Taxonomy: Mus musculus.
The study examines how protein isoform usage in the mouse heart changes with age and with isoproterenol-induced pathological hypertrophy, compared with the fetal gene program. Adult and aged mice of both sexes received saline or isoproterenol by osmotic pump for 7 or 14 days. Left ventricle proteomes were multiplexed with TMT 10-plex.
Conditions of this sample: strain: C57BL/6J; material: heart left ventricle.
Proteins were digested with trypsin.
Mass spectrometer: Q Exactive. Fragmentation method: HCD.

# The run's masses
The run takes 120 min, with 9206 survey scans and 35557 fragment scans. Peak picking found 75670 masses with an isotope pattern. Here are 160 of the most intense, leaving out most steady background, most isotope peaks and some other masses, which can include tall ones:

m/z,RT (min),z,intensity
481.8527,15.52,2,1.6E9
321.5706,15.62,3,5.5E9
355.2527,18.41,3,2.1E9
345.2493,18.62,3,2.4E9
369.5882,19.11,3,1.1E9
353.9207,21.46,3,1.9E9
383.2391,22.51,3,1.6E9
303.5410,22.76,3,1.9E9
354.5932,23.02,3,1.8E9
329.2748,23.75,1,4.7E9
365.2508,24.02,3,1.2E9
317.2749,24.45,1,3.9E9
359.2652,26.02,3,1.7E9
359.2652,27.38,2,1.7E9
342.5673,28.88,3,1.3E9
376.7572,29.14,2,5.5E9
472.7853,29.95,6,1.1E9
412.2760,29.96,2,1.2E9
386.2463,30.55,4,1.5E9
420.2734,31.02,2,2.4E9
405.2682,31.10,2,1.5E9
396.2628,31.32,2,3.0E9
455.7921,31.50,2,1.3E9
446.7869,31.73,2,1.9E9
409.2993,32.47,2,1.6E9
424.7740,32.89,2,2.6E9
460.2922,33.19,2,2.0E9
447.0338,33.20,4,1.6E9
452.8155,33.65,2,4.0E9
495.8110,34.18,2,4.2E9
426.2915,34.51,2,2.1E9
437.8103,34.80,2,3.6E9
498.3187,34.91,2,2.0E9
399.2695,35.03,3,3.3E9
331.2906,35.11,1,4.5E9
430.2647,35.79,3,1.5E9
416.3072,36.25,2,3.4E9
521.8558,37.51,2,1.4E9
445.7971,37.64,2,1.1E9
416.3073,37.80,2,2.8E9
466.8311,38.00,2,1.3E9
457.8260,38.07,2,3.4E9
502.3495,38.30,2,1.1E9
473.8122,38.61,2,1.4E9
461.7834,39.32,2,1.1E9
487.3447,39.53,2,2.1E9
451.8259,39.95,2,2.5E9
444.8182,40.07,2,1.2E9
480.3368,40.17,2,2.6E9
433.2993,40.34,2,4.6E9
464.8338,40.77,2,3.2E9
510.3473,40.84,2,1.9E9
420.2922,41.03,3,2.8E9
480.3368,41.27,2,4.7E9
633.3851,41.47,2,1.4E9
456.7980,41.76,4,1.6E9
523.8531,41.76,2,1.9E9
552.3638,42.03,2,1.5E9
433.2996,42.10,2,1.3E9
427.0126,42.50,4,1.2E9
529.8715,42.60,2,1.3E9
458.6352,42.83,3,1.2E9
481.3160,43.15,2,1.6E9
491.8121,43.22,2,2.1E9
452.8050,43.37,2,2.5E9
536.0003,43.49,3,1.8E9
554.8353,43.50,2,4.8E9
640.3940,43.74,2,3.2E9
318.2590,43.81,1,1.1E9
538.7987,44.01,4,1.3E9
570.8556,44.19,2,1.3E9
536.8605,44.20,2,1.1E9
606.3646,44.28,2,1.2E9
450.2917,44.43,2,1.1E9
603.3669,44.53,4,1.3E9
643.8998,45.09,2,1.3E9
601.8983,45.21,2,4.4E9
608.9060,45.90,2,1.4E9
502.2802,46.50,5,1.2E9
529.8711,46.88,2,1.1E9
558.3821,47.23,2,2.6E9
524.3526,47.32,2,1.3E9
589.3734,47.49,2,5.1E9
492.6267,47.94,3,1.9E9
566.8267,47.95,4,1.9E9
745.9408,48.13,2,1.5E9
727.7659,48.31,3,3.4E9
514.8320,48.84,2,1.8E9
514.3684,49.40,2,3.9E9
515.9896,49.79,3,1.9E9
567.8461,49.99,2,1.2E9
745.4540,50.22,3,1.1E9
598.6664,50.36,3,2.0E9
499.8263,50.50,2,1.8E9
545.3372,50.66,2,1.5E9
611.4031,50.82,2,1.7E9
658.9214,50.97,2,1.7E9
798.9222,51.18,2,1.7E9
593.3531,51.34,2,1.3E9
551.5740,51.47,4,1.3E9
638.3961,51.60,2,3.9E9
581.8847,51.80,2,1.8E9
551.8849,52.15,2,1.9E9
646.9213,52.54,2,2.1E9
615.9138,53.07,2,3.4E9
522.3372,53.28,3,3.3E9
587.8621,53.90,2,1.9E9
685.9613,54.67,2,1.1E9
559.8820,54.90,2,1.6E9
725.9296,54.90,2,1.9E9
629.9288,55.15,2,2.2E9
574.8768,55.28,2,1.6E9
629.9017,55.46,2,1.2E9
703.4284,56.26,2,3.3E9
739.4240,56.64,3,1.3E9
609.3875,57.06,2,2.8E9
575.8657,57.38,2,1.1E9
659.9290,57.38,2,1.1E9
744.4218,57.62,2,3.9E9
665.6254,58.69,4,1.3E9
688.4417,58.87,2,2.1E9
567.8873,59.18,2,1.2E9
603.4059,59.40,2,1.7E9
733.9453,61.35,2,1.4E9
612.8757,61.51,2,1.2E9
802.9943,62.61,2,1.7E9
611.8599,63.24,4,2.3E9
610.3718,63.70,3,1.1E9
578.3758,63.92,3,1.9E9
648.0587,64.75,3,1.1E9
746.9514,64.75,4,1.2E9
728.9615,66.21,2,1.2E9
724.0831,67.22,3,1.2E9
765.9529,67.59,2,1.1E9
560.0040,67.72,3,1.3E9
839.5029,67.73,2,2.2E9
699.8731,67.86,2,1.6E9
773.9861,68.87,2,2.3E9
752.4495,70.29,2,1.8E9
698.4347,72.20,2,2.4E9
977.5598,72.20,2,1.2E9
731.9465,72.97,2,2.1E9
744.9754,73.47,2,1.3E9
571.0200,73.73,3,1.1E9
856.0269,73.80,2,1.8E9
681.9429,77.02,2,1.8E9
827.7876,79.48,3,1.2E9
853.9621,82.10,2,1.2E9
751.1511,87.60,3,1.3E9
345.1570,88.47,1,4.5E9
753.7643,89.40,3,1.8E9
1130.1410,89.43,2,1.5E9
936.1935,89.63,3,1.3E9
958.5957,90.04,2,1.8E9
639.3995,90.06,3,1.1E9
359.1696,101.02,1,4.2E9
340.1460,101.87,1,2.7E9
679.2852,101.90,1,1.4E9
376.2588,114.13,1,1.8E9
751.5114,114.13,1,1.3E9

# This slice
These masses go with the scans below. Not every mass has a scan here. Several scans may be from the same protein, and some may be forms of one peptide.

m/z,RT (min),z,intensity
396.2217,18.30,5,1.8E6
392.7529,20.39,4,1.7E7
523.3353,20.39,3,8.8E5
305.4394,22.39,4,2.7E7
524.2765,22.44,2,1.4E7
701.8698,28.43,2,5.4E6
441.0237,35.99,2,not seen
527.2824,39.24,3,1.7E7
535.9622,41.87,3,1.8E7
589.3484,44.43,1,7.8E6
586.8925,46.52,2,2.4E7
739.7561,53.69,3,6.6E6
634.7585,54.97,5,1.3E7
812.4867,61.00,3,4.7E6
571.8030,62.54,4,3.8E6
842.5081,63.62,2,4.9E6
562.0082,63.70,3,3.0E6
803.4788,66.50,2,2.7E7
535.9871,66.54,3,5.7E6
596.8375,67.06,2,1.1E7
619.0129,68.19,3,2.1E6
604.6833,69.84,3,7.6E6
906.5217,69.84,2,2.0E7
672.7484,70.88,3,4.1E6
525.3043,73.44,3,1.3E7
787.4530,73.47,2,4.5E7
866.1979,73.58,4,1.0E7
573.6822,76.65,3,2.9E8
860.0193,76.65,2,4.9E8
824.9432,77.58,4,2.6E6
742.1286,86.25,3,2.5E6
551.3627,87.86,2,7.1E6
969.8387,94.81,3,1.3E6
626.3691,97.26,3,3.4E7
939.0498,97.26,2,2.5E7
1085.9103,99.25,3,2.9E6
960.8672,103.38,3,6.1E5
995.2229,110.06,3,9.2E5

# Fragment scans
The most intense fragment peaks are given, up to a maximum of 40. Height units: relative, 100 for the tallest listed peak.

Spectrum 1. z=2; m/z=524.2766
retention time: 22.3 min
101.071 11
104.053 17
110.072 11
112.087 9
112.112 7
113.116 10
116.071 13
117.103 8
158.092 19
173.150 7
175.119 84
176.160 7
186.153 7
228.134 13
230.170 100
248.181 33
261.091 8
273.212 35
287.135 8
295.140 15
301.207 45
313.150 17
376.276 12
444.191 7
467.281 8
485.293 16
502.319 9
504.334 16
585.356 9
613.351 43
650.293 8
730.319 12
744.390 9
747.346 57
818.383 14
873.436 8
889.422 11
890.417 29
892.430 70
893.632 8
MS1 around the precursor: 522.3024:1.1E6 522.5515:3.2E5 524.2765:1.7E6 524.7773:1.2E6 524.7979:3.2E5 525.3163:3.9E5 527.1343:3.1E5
Leading candidate: [TMT6plex]-APSQMER (prob. 99%)
Labelled peaks:
Imm-Q	101.07
Imm-M	104.05
Imm-R-NH3	112.09
y1-NH3	158.09
y1	175.12
tag ion	230.17
ME internal	261.09
a1	273.21
y2-NH3	287.14
PSQ-H2O internal	295.14
b1	301.21
PSQ internal	313.15
PSQM internal	444.19
b3-H2O	467.28
b3	485.29
a4	585.36
b4	613.35
y5	650.29
y6-NH3	730.32
b5	744.39
y6	747.35
b6	873.44

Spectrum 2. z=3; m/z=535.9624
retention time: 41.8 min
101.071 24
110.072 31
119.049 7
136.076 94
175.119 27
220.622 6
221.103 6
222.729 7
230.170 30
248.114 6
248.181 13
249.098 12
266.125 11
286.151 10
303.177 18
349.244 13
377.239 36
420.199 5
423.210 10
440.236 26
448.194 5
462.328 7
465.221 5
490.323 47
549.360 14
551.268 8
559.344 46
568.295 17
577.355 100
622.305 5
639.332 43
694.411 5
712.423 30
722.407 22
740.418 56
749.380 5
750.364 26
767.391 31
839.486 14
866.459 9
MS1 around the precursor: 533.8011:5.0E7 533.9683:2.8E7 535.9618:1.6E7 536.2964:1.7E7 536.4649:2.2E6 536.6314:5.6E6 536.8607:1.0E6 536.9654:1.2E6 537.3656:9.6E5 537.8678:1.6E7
Leading candidate: [TMT6plex]-FLSYVQAQHQR (prob. 99%)
Labelled peaks:
Imm-Q	101.07
Imm-H	110.07
Imm-Y	136.08
y1	175.12
y3²⁺	220.62
tag ion	230.17
QH internal	266.13
y2-NH3	286.15
y2	303.18
a1	349.24
b1	377.24
y3-NH3	423.21
y3	440.24
a2	462.33
QAQH internal	465.22
b2	490.32
a3	549.36
y4-NH3	551.27
b3-H2O	559.34
y4	568.30
b3	577.36
y5-NH3	622.31
y5	639.33
a4	712.42
b4-H2O	722.41
b4	740.42
y6-NH3	750.36
y6	767.39
b5	839.49
y7	866.46

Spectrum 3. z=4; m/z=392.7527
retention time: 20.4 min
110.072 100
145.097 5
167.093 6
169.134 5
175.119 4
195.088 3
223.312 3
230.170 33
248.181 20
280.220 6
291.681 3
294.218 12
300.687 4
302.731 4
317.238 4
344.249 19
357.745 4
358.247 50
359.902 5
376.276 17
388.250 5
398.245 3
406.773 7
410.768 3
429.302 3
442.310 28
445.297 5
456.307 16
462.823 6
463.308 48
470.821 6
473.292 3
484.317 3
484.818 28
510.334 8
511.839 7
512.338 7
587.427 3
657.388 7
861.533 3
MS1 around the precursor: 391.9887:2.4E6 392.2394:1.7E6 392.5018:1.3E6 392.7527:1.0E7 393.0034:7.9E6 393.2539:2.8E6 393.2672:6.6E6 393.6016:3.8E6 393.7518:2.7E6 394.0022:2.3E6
Leading candidate: [TMT6plex]-K[TMT6plex]QPVGHSK[TMT6plex] (prob. 99%)
Labelled peaks:
Imm-H	110.07
GH-CO internal	167.09
GH internal	195.09
tag ion	230.17
y3-H2O²⁺	291.68
b1²⁺	294.22
y3²⁺	300.69
b2²⁺	358.25
y1	376.28
precursor-H2O⁴⁺	388.25
b7³⁺	398.25
b3²⁺	406.77
y2-H2O	445.30
b4²⁺	456.31
y2	463.31
b5²⁺	484.82
b1	587.43
y4	657.39

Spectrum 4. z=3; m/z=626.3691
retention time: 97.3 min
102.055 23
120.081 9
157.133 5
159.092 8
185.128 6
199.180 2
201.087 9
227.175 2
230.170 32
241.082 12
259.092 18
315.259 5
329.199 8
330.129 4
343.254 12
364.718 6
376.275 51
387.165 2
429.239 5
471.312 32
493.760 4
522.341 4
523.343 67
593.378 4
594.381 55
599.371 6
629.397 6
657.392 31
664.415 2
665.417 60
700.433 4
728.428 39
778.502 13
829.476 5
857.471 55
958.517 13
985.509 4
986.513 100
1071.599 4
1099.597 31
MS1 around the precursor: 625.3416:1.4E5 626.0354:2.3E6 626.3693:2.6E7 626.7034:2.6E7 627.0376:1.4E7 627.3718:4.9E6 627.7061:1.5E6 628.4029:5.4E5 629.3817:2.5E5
Leading candidate: [TMT6plex]-IQWAEELIAAFK[TMT6plex] (prob. 99%)
Labelled peaks:
Imm-E	102.06
Imm-F	120.08
IA-CO internal	157.13
Imm-W	159.09
IA internal	185.13
LI-CO internal	199.18
AE internal	201.09
LI internal	227.18
tag ion	230.17
EE-H2O internal	241.08
EE internal	259.09
a1	315.26
AEE internal	330.13
b1	343.25
y1	376.28
WAE internal	387.17
b2	471.31
y2	523.34
y3	594.38
a3	629.40
b3	657.39
y4	665.42
a4	700.43
b4	728.43
y5	778.50
a5	829.48
b5	857.47
a6	958.52
b6	986.51
a7	1071.60
b7	1099.60

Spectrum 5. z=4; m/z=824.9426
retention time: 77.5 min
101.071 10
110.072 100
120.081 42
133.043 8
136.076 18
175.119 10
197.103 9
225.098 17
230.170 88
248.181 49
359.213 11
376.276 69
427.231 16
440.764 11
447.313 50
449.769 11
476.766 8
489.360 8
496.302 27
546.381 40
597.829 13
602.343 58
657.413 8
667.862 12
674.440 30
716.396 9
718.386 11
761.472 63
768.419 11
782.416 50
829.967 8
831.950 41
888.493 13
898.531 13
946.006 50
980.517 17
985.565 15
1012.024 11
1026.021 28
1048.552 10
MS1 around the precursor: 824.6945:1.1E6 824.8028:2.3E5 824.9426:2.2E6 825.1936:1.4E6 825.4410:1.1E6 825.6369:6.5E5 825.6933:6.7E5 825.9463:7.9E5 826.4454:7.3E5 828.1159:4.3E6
Leading candidate: [TMT6plex]-EQFK[TMT6plex]PDMTQVLDC[Carbamidomethyl]IFSHSQVAK[TMT6plex] with an M+1 precursor (prob. 99%)
Labelled peaks:
Imm-Q	101.07
Imm-H	110.07
Imm-F	120.08
Imm-C(cam)	133.04
SH-CO internal	197.10
SH internal	225.10
tag ion	230.17
b1	359.21
y1	376.28
y6-H2O²⁺	440.76
y2	447.31
y6²⁺	449.77
b4²⁺	496.30
y3	546.38
b6²⁺	602.34
y4-NH3	657.41
b7²⁺	667.86
y4	674.44
b8²⁺	718.39
y5	761.47
b9²⁺	782.42
b10²⁺	831.95
b11²⁺	888.49
y6	898.53
b12²⁺	946.01
y7	985.57
b13²⁺	1026.02

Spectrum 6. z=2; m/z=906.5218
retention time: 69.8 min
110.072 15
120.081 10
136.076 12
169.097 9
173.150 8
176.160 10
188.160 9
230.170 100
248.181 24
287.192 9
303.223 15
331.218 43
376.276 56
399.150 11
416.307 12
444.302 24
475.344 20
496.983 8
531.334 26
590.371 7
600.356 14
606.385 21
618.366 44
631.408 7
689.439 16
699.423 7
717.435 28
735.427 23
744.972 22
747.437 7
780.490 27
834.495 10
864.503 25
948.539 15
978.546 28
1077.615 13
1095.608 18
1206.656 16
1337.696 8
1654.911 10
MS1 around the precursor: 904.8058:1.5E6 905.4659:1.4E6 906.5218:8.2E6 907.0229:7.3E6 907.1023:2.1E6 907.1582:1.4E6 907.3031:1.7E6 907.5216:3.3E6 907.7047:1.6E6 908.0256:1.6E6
Leading candidate: [TMT6plex]-TLSSVFNVEMVK[TMT6plex] (prob. 99%)
Labelled peaks:
Imm-F	120.08
tag ion	230.17
a1	303.22
b1	331.22
y1	376.28
a2	416.31
b2	444.30
y2	475.34
b3	531.33
a4	590.37
b4-H2O	600.36
y3	606.39
b4	618.37
a5	689.44
b5-H2O	699.42
b5	717.44
y4	735.43
y5	834.50
b6	864.50
y6	948.54
b7	978.55
b8	1077.62
y7	1095.61
b9	1206.66
b10	1337.70

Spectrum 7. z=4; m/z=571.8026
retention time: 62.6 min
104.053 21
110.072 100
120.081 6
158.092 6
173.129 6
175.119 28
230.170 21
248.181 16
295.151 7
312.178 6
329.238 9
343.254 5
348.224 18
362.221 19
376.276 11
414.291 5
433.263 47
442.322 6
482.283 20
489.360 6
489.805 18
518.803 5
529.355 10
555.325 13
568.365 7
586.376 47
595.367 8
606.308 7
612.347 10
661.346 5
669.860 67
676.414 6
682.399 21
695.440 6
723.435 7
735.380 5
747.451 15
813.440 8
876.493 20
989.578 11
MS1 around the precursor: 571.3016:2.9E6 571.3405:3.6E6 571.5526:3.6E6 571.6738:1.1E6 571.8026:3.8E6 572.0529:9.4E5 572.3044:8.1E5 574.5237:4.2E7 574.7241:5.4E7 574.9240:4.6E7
Leading candidate: [TMT6plex]-K[TMT6plex]YDLMNDMMSLGIHR with an M+2 precursor (prob. 99%)
Labelled peaks:
Imm-M	104.05
Imm-H	110.07
y1-NH3	158.09
y1	175.12
tag ion	230.17
y2-NH3	295.15
y2	312.18
b3²⁺	433.26
y4	482.28
b4²⁺	489.81
b5²⁺	555.33
y5	595.37
b6²⁺	612.35
b7-NH3²⁺	661.35
b7²⁺	669.86
y6	682.40
b8²⁺	735.38
y7	813.44

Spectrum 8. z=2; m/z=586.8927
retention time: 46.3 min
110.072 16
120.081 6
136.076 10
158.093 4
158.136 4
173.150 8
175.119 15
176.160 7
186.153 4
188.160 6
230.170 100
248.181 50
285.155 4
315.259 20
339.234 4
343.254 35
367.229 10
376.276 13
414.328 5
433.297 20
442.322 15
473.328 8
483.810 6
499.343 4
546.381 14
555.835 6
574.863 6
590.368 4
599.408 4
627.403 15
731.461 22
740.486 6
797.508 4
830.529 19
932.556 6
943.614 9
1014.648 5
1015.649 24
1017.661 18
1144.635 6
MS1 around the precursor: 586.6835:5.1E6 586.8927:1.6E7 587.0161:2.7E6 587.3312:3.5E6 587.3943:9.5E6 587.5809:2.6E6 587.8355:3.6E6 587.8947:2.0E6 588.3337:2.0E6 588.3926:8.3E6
Leading candidate: [TMT6plex]-LVGQLGK[TMT6plex] (prob. 99%)
Labelled peaks:
tag ion	230.17
VGQ internal	285.16
a1	315.26
b1	343.25
y1	376.28
a2	414.33
y2	433.30
b2	442.32
b3	499.34
y3	546.38
a4	599.41
b4	627.40
y5	731.46
b5	740.49
b6	797.51
y6	830.53

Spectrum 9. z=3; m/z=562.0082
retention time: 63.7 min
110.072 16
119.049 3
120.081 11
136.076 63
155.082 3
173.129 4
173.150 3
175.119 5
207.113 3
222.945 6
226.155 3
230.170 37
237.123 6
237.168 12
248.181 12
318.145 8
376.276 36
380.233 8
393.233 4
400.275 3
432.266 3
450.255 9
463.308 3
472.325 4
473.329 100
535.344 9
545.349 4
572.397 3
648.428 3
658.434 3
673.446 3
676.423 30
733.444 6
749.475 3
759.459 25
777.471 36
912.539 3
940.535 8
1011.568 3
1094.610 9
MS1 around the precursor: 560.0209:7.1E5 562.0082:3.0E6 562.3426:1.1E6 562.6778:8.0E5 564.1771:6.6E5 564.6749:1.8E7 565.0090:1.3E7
Leading candidate: [TMT6plex]-YGLLTYATVPK[TMT6plex] (prob. 99%)
Labelled peaks:
Imm-Y	136.08
tag ion	230.17
y2²⁺	237.17
y1	376.28
b1	393.23
b2	450.26
y2	473.33
a3	535.34
y3	572.40
a4	648.43
y4	673.45
b4	676.42
a5	749.48
b5-H2O	759.46
b5	777.47
a6	912.54
b6	940.54
b7	1011.57
b8-H2O	1094.61

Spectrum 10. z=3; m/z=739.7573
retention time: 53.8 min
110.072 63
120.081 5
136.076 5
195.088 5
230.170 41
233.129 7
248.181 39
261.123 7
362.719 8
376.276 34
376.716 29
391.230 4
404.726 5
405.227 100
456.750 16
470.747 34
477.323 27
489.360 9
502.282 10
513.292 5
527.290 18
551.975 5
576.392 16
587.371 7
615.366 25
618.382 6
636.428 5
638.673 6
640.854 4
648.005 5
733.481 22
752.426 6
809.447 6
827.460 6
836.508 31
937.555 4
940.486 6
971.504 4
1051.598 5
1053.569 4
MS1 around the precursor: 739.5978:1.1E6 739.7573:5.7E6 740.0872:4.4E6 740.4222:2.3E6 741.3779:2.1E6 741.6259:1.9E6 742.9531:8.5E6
Leading candidate: [TMT6plex]-QGSLHGMLINTPYVTK[TMT6plex] (prob. 99%)
Labelled peaks:
Imm-H	110.07
Imm-Y	136.08
HG internal	195.09
tag ion	230.17
PY-CO internal	233.13
PY internal	261.12
y1	376.28
b5²⁺	376.72
b6²⁺	405.23
b7²⁺	470.75
y2	477.32
b3	502.28
b8²⁺	527.29
y3	576.39
a4	587.37
b4	615.37
b10²⁺	640.85
b5	752.43
b6	809.45
y5	836.51
y6	937.56
b7	940.49
y7	1051.60
b8	1053.57

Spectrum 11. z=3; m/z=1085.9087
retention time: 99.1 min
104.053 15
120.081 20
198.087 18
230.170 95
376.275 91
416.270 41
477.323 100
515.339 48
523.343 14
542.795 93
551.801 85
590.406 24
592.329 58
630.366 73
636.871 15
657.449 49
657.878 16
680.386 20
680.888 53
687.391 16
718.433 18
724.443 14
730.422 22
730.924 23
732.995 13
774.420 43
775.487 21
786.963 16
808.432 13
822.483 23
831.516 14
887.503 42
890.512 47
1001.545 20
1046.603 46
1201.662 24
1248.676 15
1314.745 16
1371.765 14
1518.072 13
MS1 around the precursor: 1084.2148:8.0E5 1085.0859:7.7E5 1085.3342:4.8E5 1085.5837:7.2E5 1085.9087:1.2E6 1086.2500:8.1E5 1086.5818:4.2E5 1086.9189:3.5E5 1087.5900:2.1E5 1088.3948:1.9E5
Leading candidate: no reliable match

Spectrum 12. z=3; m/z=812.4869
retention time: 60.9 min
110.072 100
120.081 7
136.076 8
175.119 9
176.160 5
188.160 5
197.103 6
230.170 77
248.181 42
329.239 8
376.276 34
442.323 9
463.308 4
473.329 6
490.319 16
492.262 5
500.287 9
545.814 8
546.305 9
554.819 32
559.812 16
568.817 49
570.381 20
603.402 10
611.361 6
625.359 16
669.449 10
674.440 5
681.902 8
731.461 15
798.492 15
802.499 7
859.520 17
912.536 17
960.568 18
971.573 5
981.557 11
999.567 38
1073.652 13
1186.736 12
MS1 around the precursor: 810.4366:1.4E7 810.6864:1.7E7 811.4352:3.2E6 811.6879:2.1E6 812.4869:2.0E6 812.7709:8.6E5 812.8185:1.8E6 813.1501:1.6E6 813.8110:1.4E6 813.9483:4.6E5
Leading candidate: [TMT6plex]-VIQVENSHIILTGAGALNK[TMT6plex] (prob. 99%)
Labelled peaks:
Imm-H	110.07
tag ion	230.17
b1	329.24
y1	376.28
b2	442.32
y2	490.32
b8-H2O²⁺	559.81
b8²⁺	568.82
b3	570.38
y3	603.40
b9²⁺	625.36
b4	669.45
y4	674.44
b10²⁺	681.90
y5	731.46
b5	798.49
y6	802.50
y7	859.52
b6	912.54
y8	960.57
a7	971.57
b7-H2O	981.56
b7	999.57
y9	1073.65
y10	1186.74

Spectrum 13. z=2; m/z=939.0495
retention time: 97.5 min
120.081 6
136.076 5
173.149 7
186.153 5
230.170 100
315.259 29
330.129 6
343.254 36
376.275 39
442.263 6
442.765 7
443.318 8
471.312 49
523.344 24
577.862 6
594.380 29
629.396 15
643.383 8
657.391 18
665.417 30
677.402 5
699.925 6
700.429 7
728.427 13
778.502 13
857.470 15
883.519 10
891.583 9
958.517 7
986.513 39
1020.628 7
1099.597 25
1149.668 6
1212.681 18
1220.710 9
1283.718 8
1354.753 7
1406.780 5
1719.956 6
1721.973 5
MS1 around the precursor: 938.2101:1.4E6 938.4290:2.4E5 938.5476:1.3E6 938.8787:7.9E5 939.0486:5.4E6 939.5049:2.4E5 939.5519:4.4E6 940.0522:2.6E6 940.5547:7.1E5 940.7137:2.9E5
Same neutral mass as scan 4, in a different charge state and at about the same time. Shared peaks include scan 4's b5, b6, b7, y1, y2, y3, y4 and y5.
Leading candidate: [TMT6plex]-IQWAEELIAAFK[TMT6plex] (prob. 99%)
Labelled peaks:
Imm-F	120.08
tag ion	230.17
a1	315.26
AEE internal	330.13
b1	343.25
y1	376.28
a2	443.32
b2	471.31
y2	523.34
y3	594.38
a3	629.40
b3	657.39
y4	665.42
a4	700.43
b4	728.43
y5	778.50
b5	857.47
y6	891.58
a6	958.52
b6	986.51
y7	1020.63
b7	1099.60
y8	1149.67
b8	1212.68
y9	1220.71
b9	1283.72
b10	1354.75
y10	1406.78

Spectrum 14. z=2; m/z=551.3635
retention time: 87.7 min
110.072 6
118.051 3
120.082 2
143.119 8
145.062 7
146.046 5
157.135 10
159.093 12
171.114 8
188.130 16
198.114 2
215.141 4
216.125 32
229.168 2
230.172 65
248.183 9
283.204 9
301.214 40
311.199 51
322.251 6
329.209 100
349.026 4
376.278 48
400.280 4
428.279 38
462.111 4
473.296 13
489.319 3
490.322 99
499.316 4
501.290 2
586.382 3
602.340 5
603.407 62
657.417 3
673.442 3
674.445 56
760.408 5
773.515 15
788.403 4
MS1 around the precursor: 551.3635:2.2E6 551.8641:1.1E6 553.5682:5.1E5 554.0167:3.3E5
Leading candidate: no confident match

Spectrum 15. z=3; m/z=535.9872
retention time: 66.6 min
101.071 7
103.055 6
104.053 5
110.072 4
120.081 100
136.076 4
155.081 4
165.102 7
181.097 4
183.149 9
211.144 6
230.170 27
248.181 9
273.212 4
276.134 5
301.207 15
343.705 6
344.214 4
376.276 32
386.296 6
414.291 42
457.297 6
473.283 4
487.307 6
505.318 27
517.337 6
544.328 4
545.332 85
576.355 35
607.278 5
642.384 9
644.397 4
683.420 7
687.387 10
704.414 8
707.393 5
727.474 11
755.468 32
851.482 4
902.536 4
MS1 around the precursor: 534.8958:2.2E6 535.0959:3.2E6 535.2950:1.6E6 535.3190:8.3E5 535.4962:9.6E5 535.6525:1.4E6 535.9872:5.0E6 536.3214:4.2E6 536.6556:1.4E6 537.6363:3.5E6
Leading candidate: [TMT6plex]-ALMPLFQAEK[TMT6plex] (prob. 99%)
Labelled peaks:
Imm-Q	101.07
Imm-M	104.05
Imm-F	120.08
PL-CO internal	183.15
PL internal	211.14
tag ion	230.17
a1	273.21
FQ internal	276.13
b1	301.21
y4-H2O²⁺	343.71
y1	376.28
a2	386.30
b2	414.29
y2-H2O	487.31
y2	505.32
a3	517.34
b3	545.33
y3	576.36
b4	642.38
y4-NH3	687.39
y4	704.41
a5	727.47
b5	755.47
y5	851.48
b6	902.54

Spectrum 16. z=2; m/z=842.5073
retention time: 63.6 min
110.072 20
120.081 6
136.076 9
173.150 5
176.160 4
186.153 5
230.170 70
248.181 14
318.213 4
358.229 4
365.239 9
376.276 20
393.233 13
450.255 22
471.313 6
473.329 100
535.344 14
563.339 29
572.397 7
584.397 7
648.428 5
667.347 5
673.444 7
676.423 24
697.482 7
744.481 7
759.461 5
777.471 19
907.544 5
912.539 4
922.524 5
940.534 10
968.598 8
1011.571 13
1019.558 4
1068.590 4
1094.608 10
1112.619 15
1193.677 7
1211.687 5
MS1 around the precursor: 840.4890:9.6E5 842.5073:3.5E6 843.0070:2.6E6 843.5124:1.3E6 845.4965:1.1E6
Same neutral mass as scan 9, at another charge and at about the same time. Shared peaks include that scan's b4, b5, b6, b7, y1, y2, y3 and y4.
Leading candidate: [TMT6plex]-YGLLTYATVPK[TMT6plex] (prob. 99%)
Labelled peaks:
Imm-Y	136.08
tag ion	230.17
a1	365.24
y1	376.28
b1	393.23
b2	450.26
y2	473.33
a3	535.34
b3	563.34
y3	572.40
a4	648.43
y4	673.44
b4	676.42
y5	744.48
b5-H2O	759.46
b5	777.47
y6	907.54
a6	912.54
b6-H2O	922.52
b6	940.53
b7	1011.57
b8-H2O	1094.61
b8	1112.62
b9-H2O	1193.68
b9	1211.69

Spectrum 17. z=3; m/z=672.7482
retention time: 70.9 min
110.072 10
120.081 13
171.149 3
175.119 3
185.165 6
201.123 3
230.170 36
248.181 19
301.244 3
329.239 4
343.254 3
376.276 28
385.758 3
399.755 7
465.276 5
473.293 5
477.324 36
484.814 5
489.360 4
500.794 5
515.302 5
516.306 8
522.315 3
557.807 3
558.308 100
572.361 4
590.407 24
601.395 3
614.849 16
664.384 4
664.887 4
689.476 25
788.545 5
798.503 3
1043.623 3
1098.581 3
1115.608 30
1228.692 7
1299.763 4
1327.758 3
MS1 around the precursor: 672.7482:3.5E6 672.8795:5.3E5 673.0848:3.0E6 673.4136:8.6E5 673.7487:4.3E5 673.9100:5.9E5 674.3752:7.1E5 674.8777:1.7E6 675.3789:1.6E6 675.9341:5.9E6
Leading candidate: [TMT6plex]-RGIIEMADLVVITK[TMT6plex] (prob. 99%)
Labelled peaks:
tag ion	230.17
y1	376.28
b5²⁺	399.76
b6²⁺	465.28
y2	477.32
b7²⁺	500.79
b8²⁺	558.31
y3	590.41
b9²⁺	614.85
b10²⁺	664.38
b10²⁺ isotope	664.89
y4	689.48
y5	788.55
b5	798.50
b8-NH3	1098.58
b8	1115.61
b9	1228.69
a10	1299.76
b10	1327.76

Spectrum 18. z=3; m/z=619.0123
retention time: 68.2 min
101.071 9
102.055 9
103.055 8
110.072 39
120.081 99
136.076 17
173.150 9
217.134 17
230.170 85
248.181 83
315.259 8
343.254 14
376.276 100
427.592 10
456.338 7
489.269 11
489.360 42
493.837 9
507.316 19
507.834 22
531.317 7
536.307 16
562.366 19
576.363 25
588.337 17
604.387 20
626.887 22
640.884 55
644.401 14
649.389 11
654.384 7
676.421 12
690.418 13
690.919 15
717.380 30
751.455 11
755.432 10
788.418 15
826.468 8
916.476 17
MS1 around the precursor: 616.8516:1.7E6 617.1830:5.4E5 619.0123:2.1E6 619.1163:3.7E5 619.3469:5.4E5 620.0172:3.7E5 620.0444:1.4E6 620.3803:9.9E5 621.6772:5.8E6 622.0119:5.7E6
Leading candidate: [TMT6plex]-QMVEAQLATFMK[TMT6plex] (prob. 99%)
Labelled peaks:
Imm-Q	101.07
Imm-E	102.06
Imm-F	120.08
tag ion	230.17
y1	376.28
b2	489.27
y2	507.32
b3	588.34
y3	654.38
b4	717.38
y4	755.43
b5	788.42
y5	826.47
b6	916.48

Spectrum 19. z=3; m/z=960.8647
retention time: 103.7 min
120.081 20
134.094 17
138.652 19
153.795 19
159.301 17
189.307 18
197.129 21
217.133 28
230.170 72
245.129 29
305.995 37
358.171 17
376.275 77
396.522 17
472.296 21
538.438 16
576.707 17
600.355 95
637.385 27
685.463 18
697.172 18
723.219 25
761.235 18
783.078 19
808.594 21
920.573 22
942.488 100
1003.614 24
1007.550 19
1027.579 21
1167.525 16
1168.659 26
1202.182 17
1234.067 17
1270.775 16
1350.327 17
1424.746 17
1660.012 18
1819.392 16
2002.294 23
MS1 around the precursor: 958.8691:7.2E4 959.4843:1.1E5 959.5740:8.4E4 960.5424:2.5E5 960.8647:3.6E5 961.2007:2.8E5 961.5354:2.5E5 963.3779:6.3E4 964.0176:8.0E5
Leading candidate: [TMT6plex]-LEQPMNLIPFVETAM[Oxidation]GLLNFK[TMT6plex] with an M+1 precursor (prob. 90%)
Labelled peaks:
Imm-F	120.08
tag ion	230.17
y1	376.28
b2	472.30
b3	600.36
y3	637.39
y6	920.57
b6	942.49
y7-CH4SO	1003.61
b8	1168.66

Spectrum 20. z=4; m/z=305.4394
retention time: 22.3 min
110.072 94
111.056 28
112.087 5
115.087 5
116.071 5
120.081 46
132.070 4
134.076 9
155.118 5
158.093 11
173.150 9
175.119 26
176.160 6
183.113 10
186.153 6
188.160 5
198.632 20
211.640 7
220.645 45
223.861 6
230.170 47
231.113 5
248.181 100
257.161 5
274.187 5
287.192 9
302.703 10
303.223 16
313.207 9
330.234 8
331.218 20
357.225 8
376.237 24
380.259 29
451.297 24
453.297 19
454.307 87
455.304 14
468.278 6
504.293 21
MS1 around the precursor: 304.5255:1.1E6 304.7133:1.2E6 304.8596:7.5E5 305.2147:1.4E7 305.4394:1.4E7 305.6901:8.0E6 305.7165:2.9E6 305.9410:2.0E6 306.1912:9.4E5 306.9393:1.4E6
Leading candidate: [TMT6plex]-THLVAHRR (prob. 60%)
Labelled peaks:
Imm-H	110.07
Imm-R-NH3	112.09
y1-NH3	158.09
y1	175.12
tag ion	230.17
a1	303.22
y2-H2O	313.21
b1	331.22
b5²⁺	376.24
b2	468.28

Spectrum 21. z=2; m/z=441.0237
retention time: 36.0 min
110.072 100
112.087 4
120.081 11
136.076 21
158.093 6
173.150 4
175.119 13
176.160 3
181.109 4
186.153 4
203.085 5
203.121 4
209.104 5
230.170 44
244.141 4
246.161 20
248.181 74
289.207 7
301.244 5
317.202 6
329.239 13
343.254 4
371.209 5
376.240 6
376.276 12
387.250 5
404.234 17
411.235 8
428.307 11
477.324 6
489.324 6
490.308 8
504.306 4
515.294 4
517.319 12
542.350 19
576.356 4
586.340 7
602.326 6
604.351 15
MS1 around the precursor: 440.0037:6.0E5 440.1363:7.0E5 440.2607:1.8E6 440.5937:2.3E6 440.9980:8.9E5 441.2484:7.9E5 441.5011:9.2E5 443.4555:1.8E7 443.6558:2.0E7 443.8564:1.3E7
Leading candidate: no reliable match

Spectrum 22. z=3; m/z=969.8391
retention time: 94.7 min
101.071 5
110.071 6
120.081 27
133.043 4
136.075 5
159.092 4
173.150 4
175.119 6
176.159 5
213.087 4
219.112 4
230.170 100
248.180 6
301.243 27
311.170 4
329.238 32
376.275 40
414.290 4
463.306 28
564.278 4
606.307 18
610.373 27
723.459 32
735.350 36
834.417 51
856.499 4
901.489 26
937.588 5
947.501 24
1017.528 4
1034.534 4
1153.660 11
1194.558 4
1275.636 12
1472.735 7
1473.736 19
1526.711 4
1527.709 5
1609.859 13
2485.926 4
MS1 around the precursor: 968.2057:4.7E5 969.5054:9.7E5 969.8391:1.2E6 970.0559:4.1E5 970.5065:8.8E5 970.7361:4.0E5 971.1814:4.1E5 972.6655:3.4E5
Leading candidate: [TMT6plex]-NFDEVISC[Carbamidomethyl]FANVQTDTLLFSK[TMT6plex] with an M+1 precursor (prob. 80%) / [TMT6plex]-NFDEVISC[Carbamidomethyl]FAN[Deamidated]VQTDTLLFSK[TMT6plex] (prob. 15%)
Labelled peaks (best match):
Imm-Q	101.07
Imm-F	120.08
Imm-C(cam)	133.04
FA internal	219.11
tag ion	230.17
y1	376.28
y2	463.31
b3	606.31
y3	610.37
y4	723.46
b4	735.35
b5	834.42
y6	937.59
b6	947.50
b7	1034.53
y8	1153.66
b8	1194.56
b11	1526.71
b11 isotope	1527.71

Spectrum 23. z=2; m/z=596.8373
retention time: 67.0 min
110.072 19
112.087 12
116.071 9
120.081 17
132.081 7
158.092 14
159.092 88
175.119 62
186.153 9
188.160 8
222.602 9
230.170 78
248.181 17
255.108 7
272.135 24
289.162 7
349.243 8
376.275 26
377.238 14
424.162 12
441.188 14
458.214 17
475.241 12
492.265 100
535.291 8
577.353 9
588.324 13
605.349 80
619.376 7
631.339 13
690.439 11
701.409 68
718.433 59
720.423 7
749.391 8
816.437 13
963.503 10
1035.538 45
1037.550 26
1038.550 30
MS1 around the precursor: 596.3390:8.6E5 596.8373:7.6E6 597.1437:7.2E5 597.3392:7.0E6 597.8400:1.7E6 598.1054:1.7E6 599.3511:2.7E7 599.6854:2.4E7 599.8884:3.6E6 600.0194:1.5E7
Leading candidate: [TMT6plex]-FDLIWNR (prob. 99%)
Labelled peaks:
Imm-R-NH3	112.09
Imm-F	120.08
y1-NH3	158.09
Imm-W	159.09
y1	175.12
tag ion	230.17
y2-NH3	272.14
y2	289.16
a1	349.24
b1	377.24
y3-NH3	458.21
y3	475.24
b2	492.27
a3	577.35
y4	588.32
b3	605.35
a4	690.44
y5	701.41
b4	718.43
y6	816.44

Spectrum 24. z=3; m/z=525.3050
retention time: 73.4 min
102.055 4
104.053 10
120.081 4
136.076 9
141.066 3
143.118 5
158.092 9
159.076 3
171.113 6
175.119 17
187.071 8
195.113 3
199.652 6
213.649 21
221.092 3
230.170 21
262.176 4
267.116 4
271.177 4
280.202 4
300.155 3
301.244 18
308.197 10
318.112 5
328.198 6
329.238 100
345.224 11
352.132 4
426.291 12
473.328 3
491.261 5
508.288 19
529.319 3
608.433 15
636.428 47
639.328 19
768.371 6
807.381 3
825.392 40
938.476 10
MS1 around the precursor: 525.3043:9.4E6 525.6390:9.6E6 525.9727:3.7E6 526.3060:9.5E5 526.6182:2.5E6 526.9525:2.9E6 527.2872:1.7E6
Leading candidate: [TMT6plex]-VPPLIGEMYGLR (prob. 99%)
Labelled peaks:
Imm-E	102.06
Imm-M	104.05
Imm-Y	136.08
IG-CO internal	143.12
y1-NH3	158.09
GE-CO internal	159.08
IG internal	171.11
y1	175.12
GE internal	187.07
PP internal	195.11
YG internal	221.09
tag ion	230.17
y2-NH3	271.18
IGE internal	300.16
a1	301.24
PPL internal	308.20
GEM internal	318.11
y3-NH3	328.20
b1	329.24
y3	345.22
MYG internal	352.13
b2	426.29
y4-NH3	491.26
y4	508.29
a4	608.43
b4	636.43
y5	639.33
y6	768.37
y7-H2O	807.38
y7	825.39
y8	938.48

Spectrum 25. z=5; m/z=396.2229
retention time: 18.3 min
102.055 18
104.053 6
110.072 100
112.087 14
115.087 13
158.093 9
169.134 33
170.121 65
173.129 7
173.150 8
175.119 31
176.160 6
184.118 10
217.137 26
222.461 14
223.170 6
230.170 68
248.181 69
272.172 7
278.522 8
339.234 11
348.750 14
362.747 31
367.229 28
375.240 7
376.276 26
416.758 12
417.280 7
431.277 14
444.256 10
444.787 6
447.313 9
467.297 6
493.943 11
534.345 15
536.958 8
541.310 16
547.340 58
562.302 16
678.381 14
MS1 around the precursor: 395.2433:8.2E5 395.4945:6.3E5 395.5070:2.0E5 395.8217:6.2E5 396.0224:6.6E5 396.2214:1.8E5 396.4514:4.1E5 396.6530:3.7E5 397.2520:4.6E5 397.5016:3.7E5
Leading candidate: [TMT6plex]-HESLRPGGQSRPPTAR with an M+2 precursor (prob. 85%)
Labelled peaks:
Imm-E	102.06
Imm-H	110.07
Imm-R-NH3	112.09
y1-NH3	158.09
y1	175.12
b1²⁺	184.12
tag ion	230.17
a1	339.23
b1	367.23
y4	444.26
y14³⁺	493.94
y15³⁺	536.96
y5	541.31
y11²⁺	562.30
b4-H2O	678.38

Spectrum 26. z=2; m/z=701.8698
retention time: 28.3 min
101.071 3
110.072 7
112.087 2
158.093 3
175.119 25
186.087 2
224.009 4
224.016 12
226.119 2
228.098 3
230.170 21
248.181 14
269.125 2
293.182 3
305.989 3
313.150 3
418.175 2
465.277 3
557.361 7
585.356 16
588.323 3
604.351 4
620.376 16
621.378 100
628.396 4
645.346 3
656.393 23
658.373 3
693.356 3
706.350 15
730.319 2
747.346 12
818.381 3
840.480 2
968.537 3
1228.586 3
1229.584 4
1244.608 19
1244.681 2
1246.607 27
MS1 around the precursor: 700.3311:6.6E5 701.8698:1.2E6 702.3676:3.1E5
Compared with scan 1, this peptide measures about 355.19 Da heavier. Shared peaks include that scan's y1 and y6. Moved by the same mass: that scan's b1 to 656.39 (b4 here), b3 to 840.48 (b6 here), b4 to 968.54 (b7 here).
Leading candidate: [Acetyl]-ANK[TMT6plex]APSQMER (prob. 99%)
Labelled peaks:
Imm-Q	101.07
Imm-R-NH3	112.09
y1-NH3	158.09
y1	175.12
b2	228.10
tag ion	230.17
PSQ internal	313.15
y3-NH3	418.18
a3	557.36
b3	585.36
y8²⁺	588.32
a4	628.40
y9²⁺	645.35
b4	656.39
precursor-NH3²⁺	693.36
y6-NH3	730.32
y6	747.35
y7	818.38
b6	840.48
b7	968.54

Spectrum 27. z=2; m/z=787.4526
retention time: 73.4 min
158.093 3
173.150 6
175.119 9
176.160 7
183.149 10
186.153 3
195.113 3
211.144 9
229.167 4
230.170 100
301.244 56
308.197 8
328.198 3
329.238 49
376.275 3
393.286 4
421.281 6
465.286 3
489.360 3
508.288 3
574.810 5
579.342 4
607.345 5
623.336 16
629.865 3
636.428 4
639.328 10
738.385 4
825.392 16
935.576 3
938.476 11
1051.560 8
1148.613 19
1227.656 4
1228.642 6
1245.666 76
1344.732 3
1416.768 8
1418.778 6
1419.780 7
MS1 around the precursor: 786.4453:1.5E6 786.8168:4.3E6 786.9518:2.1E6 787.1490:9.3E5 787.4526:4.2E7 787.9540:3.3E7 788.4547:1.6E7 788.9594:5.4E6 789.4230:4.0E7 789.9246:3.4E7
Same neutral mass as scan 24, at another charge and at about the same time. Shared peaks include that scan's b1, b4, y1, y4, y5, y7 and y8.
Leading candidate: [TMT6plex]-VPPLIGEMYGLR (prob. 99%)
Labelled peaks:
y1-NH3	158.09
y1	175.12
PL-CO internal	183.15
PP internal	195.11
PL internal	211.14
tag ion	230.17
a1	301.24
PPL internal	308.20
y3-NH3	328.20
b1	329.24
PPLI internal	421.28
y4	508.29
y10²⁺	574.81
PPLIGE internal	607.35
y11²⁺	623.34
b4	636.43
y5	639.33
y7	825.39
b7	935.58
y8	938.48
y9	1051.56
y10	1148.61
y11-H2O	1227.66
y11-NH3	1228.64
y11	1245.67

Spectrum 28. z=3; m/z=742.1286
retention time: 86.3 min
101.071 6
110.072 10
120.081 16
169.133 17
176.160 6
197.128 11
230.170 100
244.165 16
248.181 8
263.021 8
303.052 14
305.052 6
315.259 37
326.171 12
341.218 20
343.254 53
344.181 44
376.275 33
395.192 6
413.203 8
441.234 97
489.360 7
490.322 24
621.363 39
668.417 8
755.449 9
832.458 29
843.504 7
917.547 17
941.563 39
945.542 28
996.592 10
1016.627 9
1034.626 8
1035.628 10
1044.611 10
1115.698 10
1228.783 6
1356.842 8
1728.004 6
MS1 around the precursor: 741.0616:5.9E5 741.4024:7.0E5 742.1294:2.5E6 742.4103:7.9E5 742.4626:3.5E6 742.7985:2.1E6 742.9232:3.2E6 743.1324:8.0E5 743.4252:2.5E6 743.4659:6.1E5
Leading candidate: [TMT6plex]-LPVESIQIVLEELRK[TMT6plex] (prob. 98%)
Labelled peaks:
Imm-Q	101.07
tag ion	230.17
a1	315.26
PVE internal	326.17
QIV internal	341.22
b1	343.25
y1	376.28
PVES internal	413.20
b4	668.42
b5	755.45
y12²⁺	843.50
y14²⁺	941.56
b7	996.59
y6	1016.63
y7	1115.70
y8	1228.78
y9	1356.84

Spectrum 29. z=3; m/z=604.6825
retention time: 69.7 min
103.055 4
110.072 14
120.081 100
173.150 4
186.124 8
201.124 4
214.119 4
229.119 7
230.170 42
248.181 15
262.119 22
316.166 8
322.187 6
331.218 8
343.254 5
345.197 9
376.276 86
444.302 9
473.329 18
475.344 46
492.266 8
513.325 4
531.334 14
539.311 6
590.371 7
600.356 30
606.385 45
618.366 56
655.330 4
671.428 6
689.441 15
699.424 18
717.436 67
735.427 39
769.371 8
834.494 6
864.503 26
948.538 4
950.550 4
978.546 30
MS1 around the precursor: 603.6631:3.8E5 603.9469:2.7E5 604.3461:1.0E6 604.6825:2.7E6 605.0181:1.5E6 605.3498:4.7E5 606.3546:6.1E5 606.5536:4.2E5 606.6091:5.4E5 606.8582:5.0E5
Same neutral mass as scan 6, at another charge and at about the same time. Recurring here: that scan's b6, b7, y1, y2, y3, y4, y5 and y6.
Leading candidate: [TMT6plex]-TLSSVFNVEMVK[TMT6plex] (prob. 99%)
Labelled peaks:
Imm-F	120.08
NV-CO internal	186.12
LS internal	201.12
NV internal	214.12
VE internal	229.12
tag ion	230.17
FN internal	262.12
b1	331.22
y1	376.28
b2	444.30
y2	475.34
b3-H2O	513.33
b3	531.33
a4	590.37
b4-H2O	600.36
y3	606.39
b4	618.37
a5	689.44
b5-H2O	699.42
b5	717.44
y4	735.43
y5	834.49
b6	864.50
y6	948.54
a7	950.55
b7	978.55

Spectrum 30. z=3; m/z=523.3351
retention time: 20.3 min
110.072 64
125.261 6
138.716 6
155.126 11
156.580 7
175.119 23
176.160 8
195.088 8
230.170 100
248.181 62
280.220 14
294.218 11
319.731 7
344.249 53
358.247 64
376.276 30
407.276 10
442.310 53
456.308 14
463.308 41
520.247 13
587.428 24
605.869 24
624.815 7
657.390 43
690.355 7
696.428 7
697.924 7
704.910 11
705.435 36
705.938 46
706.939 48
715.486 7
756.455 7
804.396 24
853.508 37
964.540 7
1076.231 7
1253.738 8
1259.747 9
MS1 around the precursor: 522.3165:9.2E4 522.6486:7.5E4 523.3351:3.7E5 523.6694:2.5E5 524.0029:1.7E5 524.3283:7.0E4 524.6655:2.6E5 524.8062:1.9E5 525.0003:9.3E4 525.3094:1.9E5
Same neutral mass as scan 3, at another charge and at about the same time. Shared peaks include that scan's b1, b1²⁺, b2²⁺, b4²⁺, y1, y2 and y4.
Leading candidate: [TMT6plex]-K[TMT6plex]QPVGHSK[TMT6plex] (prob. 99%)
Labelled peaks:
Imm-H	110.07
tag ion	230.17
b1²⁺	294.22
b2²⁺	358.25
y1	376.28
b4²⁺	456.31
y2	463.31
b1	587.43
y4	657.39
b2	715.49
y5	756.46
y6	853.51
y7-NH3	964.54

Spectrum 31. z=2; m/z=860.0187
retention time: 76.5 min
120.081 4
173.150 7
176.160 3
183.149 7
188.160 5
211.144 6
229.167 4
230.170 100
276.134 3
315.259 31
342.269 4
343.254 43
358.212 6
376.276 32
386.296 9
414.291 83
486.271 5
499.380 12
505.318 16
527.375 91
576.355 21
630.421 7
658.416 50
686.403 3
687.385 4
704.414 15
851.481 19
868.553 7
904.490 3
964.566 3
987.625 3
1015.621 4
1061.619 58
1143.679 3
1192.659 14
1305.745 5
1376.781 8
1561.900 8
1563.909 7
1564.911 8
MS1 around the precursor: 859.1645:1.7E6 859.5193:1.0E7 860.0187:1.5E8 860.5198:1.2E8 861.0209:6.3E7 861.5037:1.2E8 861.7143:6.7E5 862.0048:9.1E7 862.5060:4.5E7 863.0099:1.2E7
Compared with scan 15, the neutral mass is about 113.08 Da heavier. The peaks in common include that scan's y1, y2, y3, y4 and y5. Shifted by that mass: that scan's b1 to 414.29 (b2 here), b2 to 527.38 (b3 here), b3 to 658.42 (b4 here), b5 to 868.55 (b6 here), b6 to 1015.62 (b7 here).
Leading candidate: [TMT6plex]-IALMPLFQAEK[TMT6plex] (prob. 99%)
Labelled peaks:
Imm-F	120.08
PL-CO internal	183.15
PL internal	211.14
tag ion	230.17
FQ internal	276.13
a1	315.26
b1	343.25
PLF internal	358.21
y1	376.28
a2	386.30
b2	414.29
PLFQ internal	486.27
a3	499.38
y2	505.32
b3	527.38
y3	576.36
a4	630.42
b4	658.42
y4-H2O	686.40
y4-NH3	687.39
y4	704.41
y5	851.48
b6	868.55
y6	964.57
a7	987.63
b7	1015.62
y7	1061.62
b8	1143.68
y8	1192.66
y9	1305.75
y10	1376.78

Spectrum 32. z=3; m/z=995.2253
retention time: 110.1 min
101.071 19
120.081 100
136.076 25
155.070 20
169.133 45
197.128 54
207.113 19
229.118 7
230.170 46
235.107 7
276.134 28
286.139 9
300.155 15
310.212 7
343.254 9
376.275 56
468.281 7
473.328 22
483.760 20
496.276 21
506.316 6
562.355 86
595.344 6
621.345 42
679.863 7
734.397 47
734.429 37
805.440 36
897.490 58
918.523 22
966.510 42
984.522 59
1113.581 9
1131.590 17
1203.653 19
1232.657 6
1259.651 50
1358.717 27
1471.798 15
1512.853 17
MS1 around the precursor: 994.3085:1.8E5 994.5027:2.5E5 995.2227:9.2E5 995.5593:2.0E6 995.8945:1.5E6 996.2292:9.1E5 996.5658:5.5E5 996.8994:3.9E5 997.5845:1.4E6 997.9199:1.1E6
Leading candidate: [TMT6plex]-LYDLYSFQVIPVIGEVIAGDWK[TMT6plex] (prob. 99%)
Labelled peaks:
Imm-Q	101.07
Imm-F	120.08
Imm-Y	136.08
PV-CO internal	169.13
PV internal	197.13
SF-CO internal	207.11
DL internal	229.12
tag ion	230.17
SF internal	235.11
FQ internal	276.13
GEV internal	286.14
IGE internal	300.16
VIP internal	310.21
b1	343.25
y1	376.28
PVIGE internal	496.28
b2	506.32
y2	562.36
PVIGEV internal	595.34
b3	621.35
y4	734.40
b4	734.43
y5	805.44
b5	897.49
y6	918.52
b6-H2O	966.51
b6	984.52
b7-H2O	1113.58
b7	1131.59
y9	1203.65
b8	1259.65
b9	1358.72
b10	1471.80
y12	1512.85

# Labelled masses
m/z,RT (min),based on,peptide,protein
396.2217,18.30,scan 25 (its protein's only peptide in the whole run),[TMT6plex]-HESLRPGGQSRPPTAR with an M+2 precursor,Appl1 (rests on one peptide)
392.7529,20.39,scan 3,[TMT6plex]-K[TMT6plex]QPVGHSK[TMT6plex],Atpaf1
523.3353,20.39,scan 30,[TMT6plex]-K[TMT6plex]QPVGHSK[TMT6plex],Atpaf1
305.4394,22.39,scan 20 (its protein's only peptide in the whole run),[TMT6plex]-THLVAHRR (uncertain),"Zfp27, if the peptide is right (rests on one peptide)"
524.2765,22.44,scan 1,[TMT6plex]-APSQMER,S100a9
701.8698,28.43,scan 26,[Acetyl]-ANK[TMT6plex]APSQMER,S100a9
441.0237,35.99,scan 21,unknown,-
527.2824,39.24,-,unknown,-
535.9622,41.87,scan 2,[TMT6plex]-FLSYVQAQHQR,Coq5
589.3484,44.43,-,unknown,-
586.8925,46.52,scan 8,[TMT6plex]-LVGQLGK[TMT6plex],Acacb
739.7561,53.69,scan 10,[TMT6plex]-QGSLHGMLINTPYVTK[TMT6plex],Acacb
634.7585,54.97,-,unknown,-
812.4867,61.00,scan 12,[TMT6plex]-VIQVENSHIILTGAGALNK[TMT6plex],Acacb
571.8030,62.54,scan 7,[TMT6plex]-K[TMT6plex]YDLMNDMMSLGIHR with an M+2 precursor,Coq5
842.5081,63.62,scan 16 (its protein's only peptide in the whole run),[TMT6plex]-YGLLTYATVPK[TMT6plex],Cfb (rests on one peptide)
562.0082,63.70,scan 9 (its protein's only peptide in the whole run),[TMT6plex]-YGLLTYATVPK[TMT6plex],Cfb (rests on one peptide)
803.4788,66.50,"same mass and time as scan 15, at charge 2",[TMT6plex]-ALMPLFQAEK[TMT6plex],Ndufa13
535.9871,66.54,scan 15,[TMT6plex]-ALMPLFQAEK[TMT6plex],Ndufa13
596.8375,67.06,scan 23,[TMT6plex]-FDLIWNR,Atpaf1
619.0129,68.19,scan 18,[TMT6plex]-QMVEAQLATFMK[TMT6plex],S100a9
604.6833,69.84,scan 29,[TMT6plex]-TLSSVFNVEMVK[TMT6plex],Atpaf1
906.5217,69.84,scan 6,[TMT6plex]-TLSSVFNVEMVK[TMT6plex],Atpaf1
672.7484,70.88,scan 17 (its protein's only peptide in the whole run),[TMT6plex]-RGIIEMADLVVITK[TMT6plex],Mmaa (rests on one peptide)
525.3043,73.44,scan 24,[TMT6plex]-VPPLIGEMYGLR,Ndufa13
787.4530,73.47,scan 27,[TMT6plex]-VPPLIGEMYGLR,Ndufa13
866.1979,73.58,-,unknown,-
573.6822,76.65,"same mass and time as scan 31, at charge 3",[TMT6plex]-IALMPLFQAEK[TMT6plex],Ndufa13
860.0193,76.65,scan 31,[TMT6plex]-IALMPLFQAEK[TMT6plex],Ndufa13
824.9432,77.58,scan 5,[TMT6plex]-EQFK[TMT6plex]PDMTQVLDC[Carbamidomethyl]IFSHSQVAK[TMT6plex] with an M+1 precursor,Acacb
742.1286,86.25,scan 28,[TMT6plex]-LPVESIQIVLEELRK[TMT6plex],Vps25
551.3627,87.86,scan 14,unknown,-
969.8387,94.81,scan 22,[TMT6plex]-NFDEVISC[Carbamidomethyl]FANVQTDTLLFSK[TMT6plex] with an M+1 precursor (uncertain),Acacb
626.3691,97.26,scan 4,[TMT6plex]-IQWAEELIAAFK[TMT6plex],Clybl
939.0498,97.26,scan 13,[TMT6plex]-IQWAEELIAAFK[TMT6plex],Clybl
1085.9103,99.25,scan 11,unknown,-
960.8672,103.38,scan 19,[TMT6plex]-LEQPMNLIPFVETAM[Oxidation]GLLNFK[TMT6plex] with an M+1 precursor,Clybl
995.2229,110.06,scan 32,[TMT6plex]-LYDLYSFQVIPVIGEVIAGDWK[TMT6plex],Coq5

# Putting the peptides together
- Scans 1, 18 and 26: 3 peptides of Protein S100-A9 (S100a9, P31725). These scans cover residues 2-11 and 40-51 of its 113 residues.
- Scans 2, 7 and 32: 3 peptides of 2-methoxy-6-polyprenyl-1,4-benzoquinol methylase, mitochondrial (Coq5, Q9CXI0). These scans cover residues 78-92, 124-134 and 258-279 of its 327 residues.
- Scans 3, 6, 23, 29 and 30: 3 peptides of ATP synthase mitochondrial F1 complex assembly factor 1 (Atpaf1, Q811I0). These scans cover residues 103-110, 139-150 and 180-186 of its 324 residues.
- Scans 4, 13 and 19: 2 peptides of Citramalyl-CoA lyase, mitochondrial (Clybl, Q8R4N0). These scans cover residues 158-178 and 289-300 of its 338 residues.
- Scans 5, 8, 10, 12 and 22: 5 peptides of Acetyl-CoA carboxylase 2 (Acacb, E9Q4Z2). These scans cover residues 1148-1169, 1371-1391, 1674-1689, 1939-1957 and 2248-2254 of its 2448 residues.
- Scans 15, 24, 27 and 31: 3 peptides of NADH dehydrogenase [ubiquinone] 1 alpha subcomplex subunit 13 (Ndufa13, Q9ERS2). These scans cover residues 69-79 and 117-128 of its 144 residues.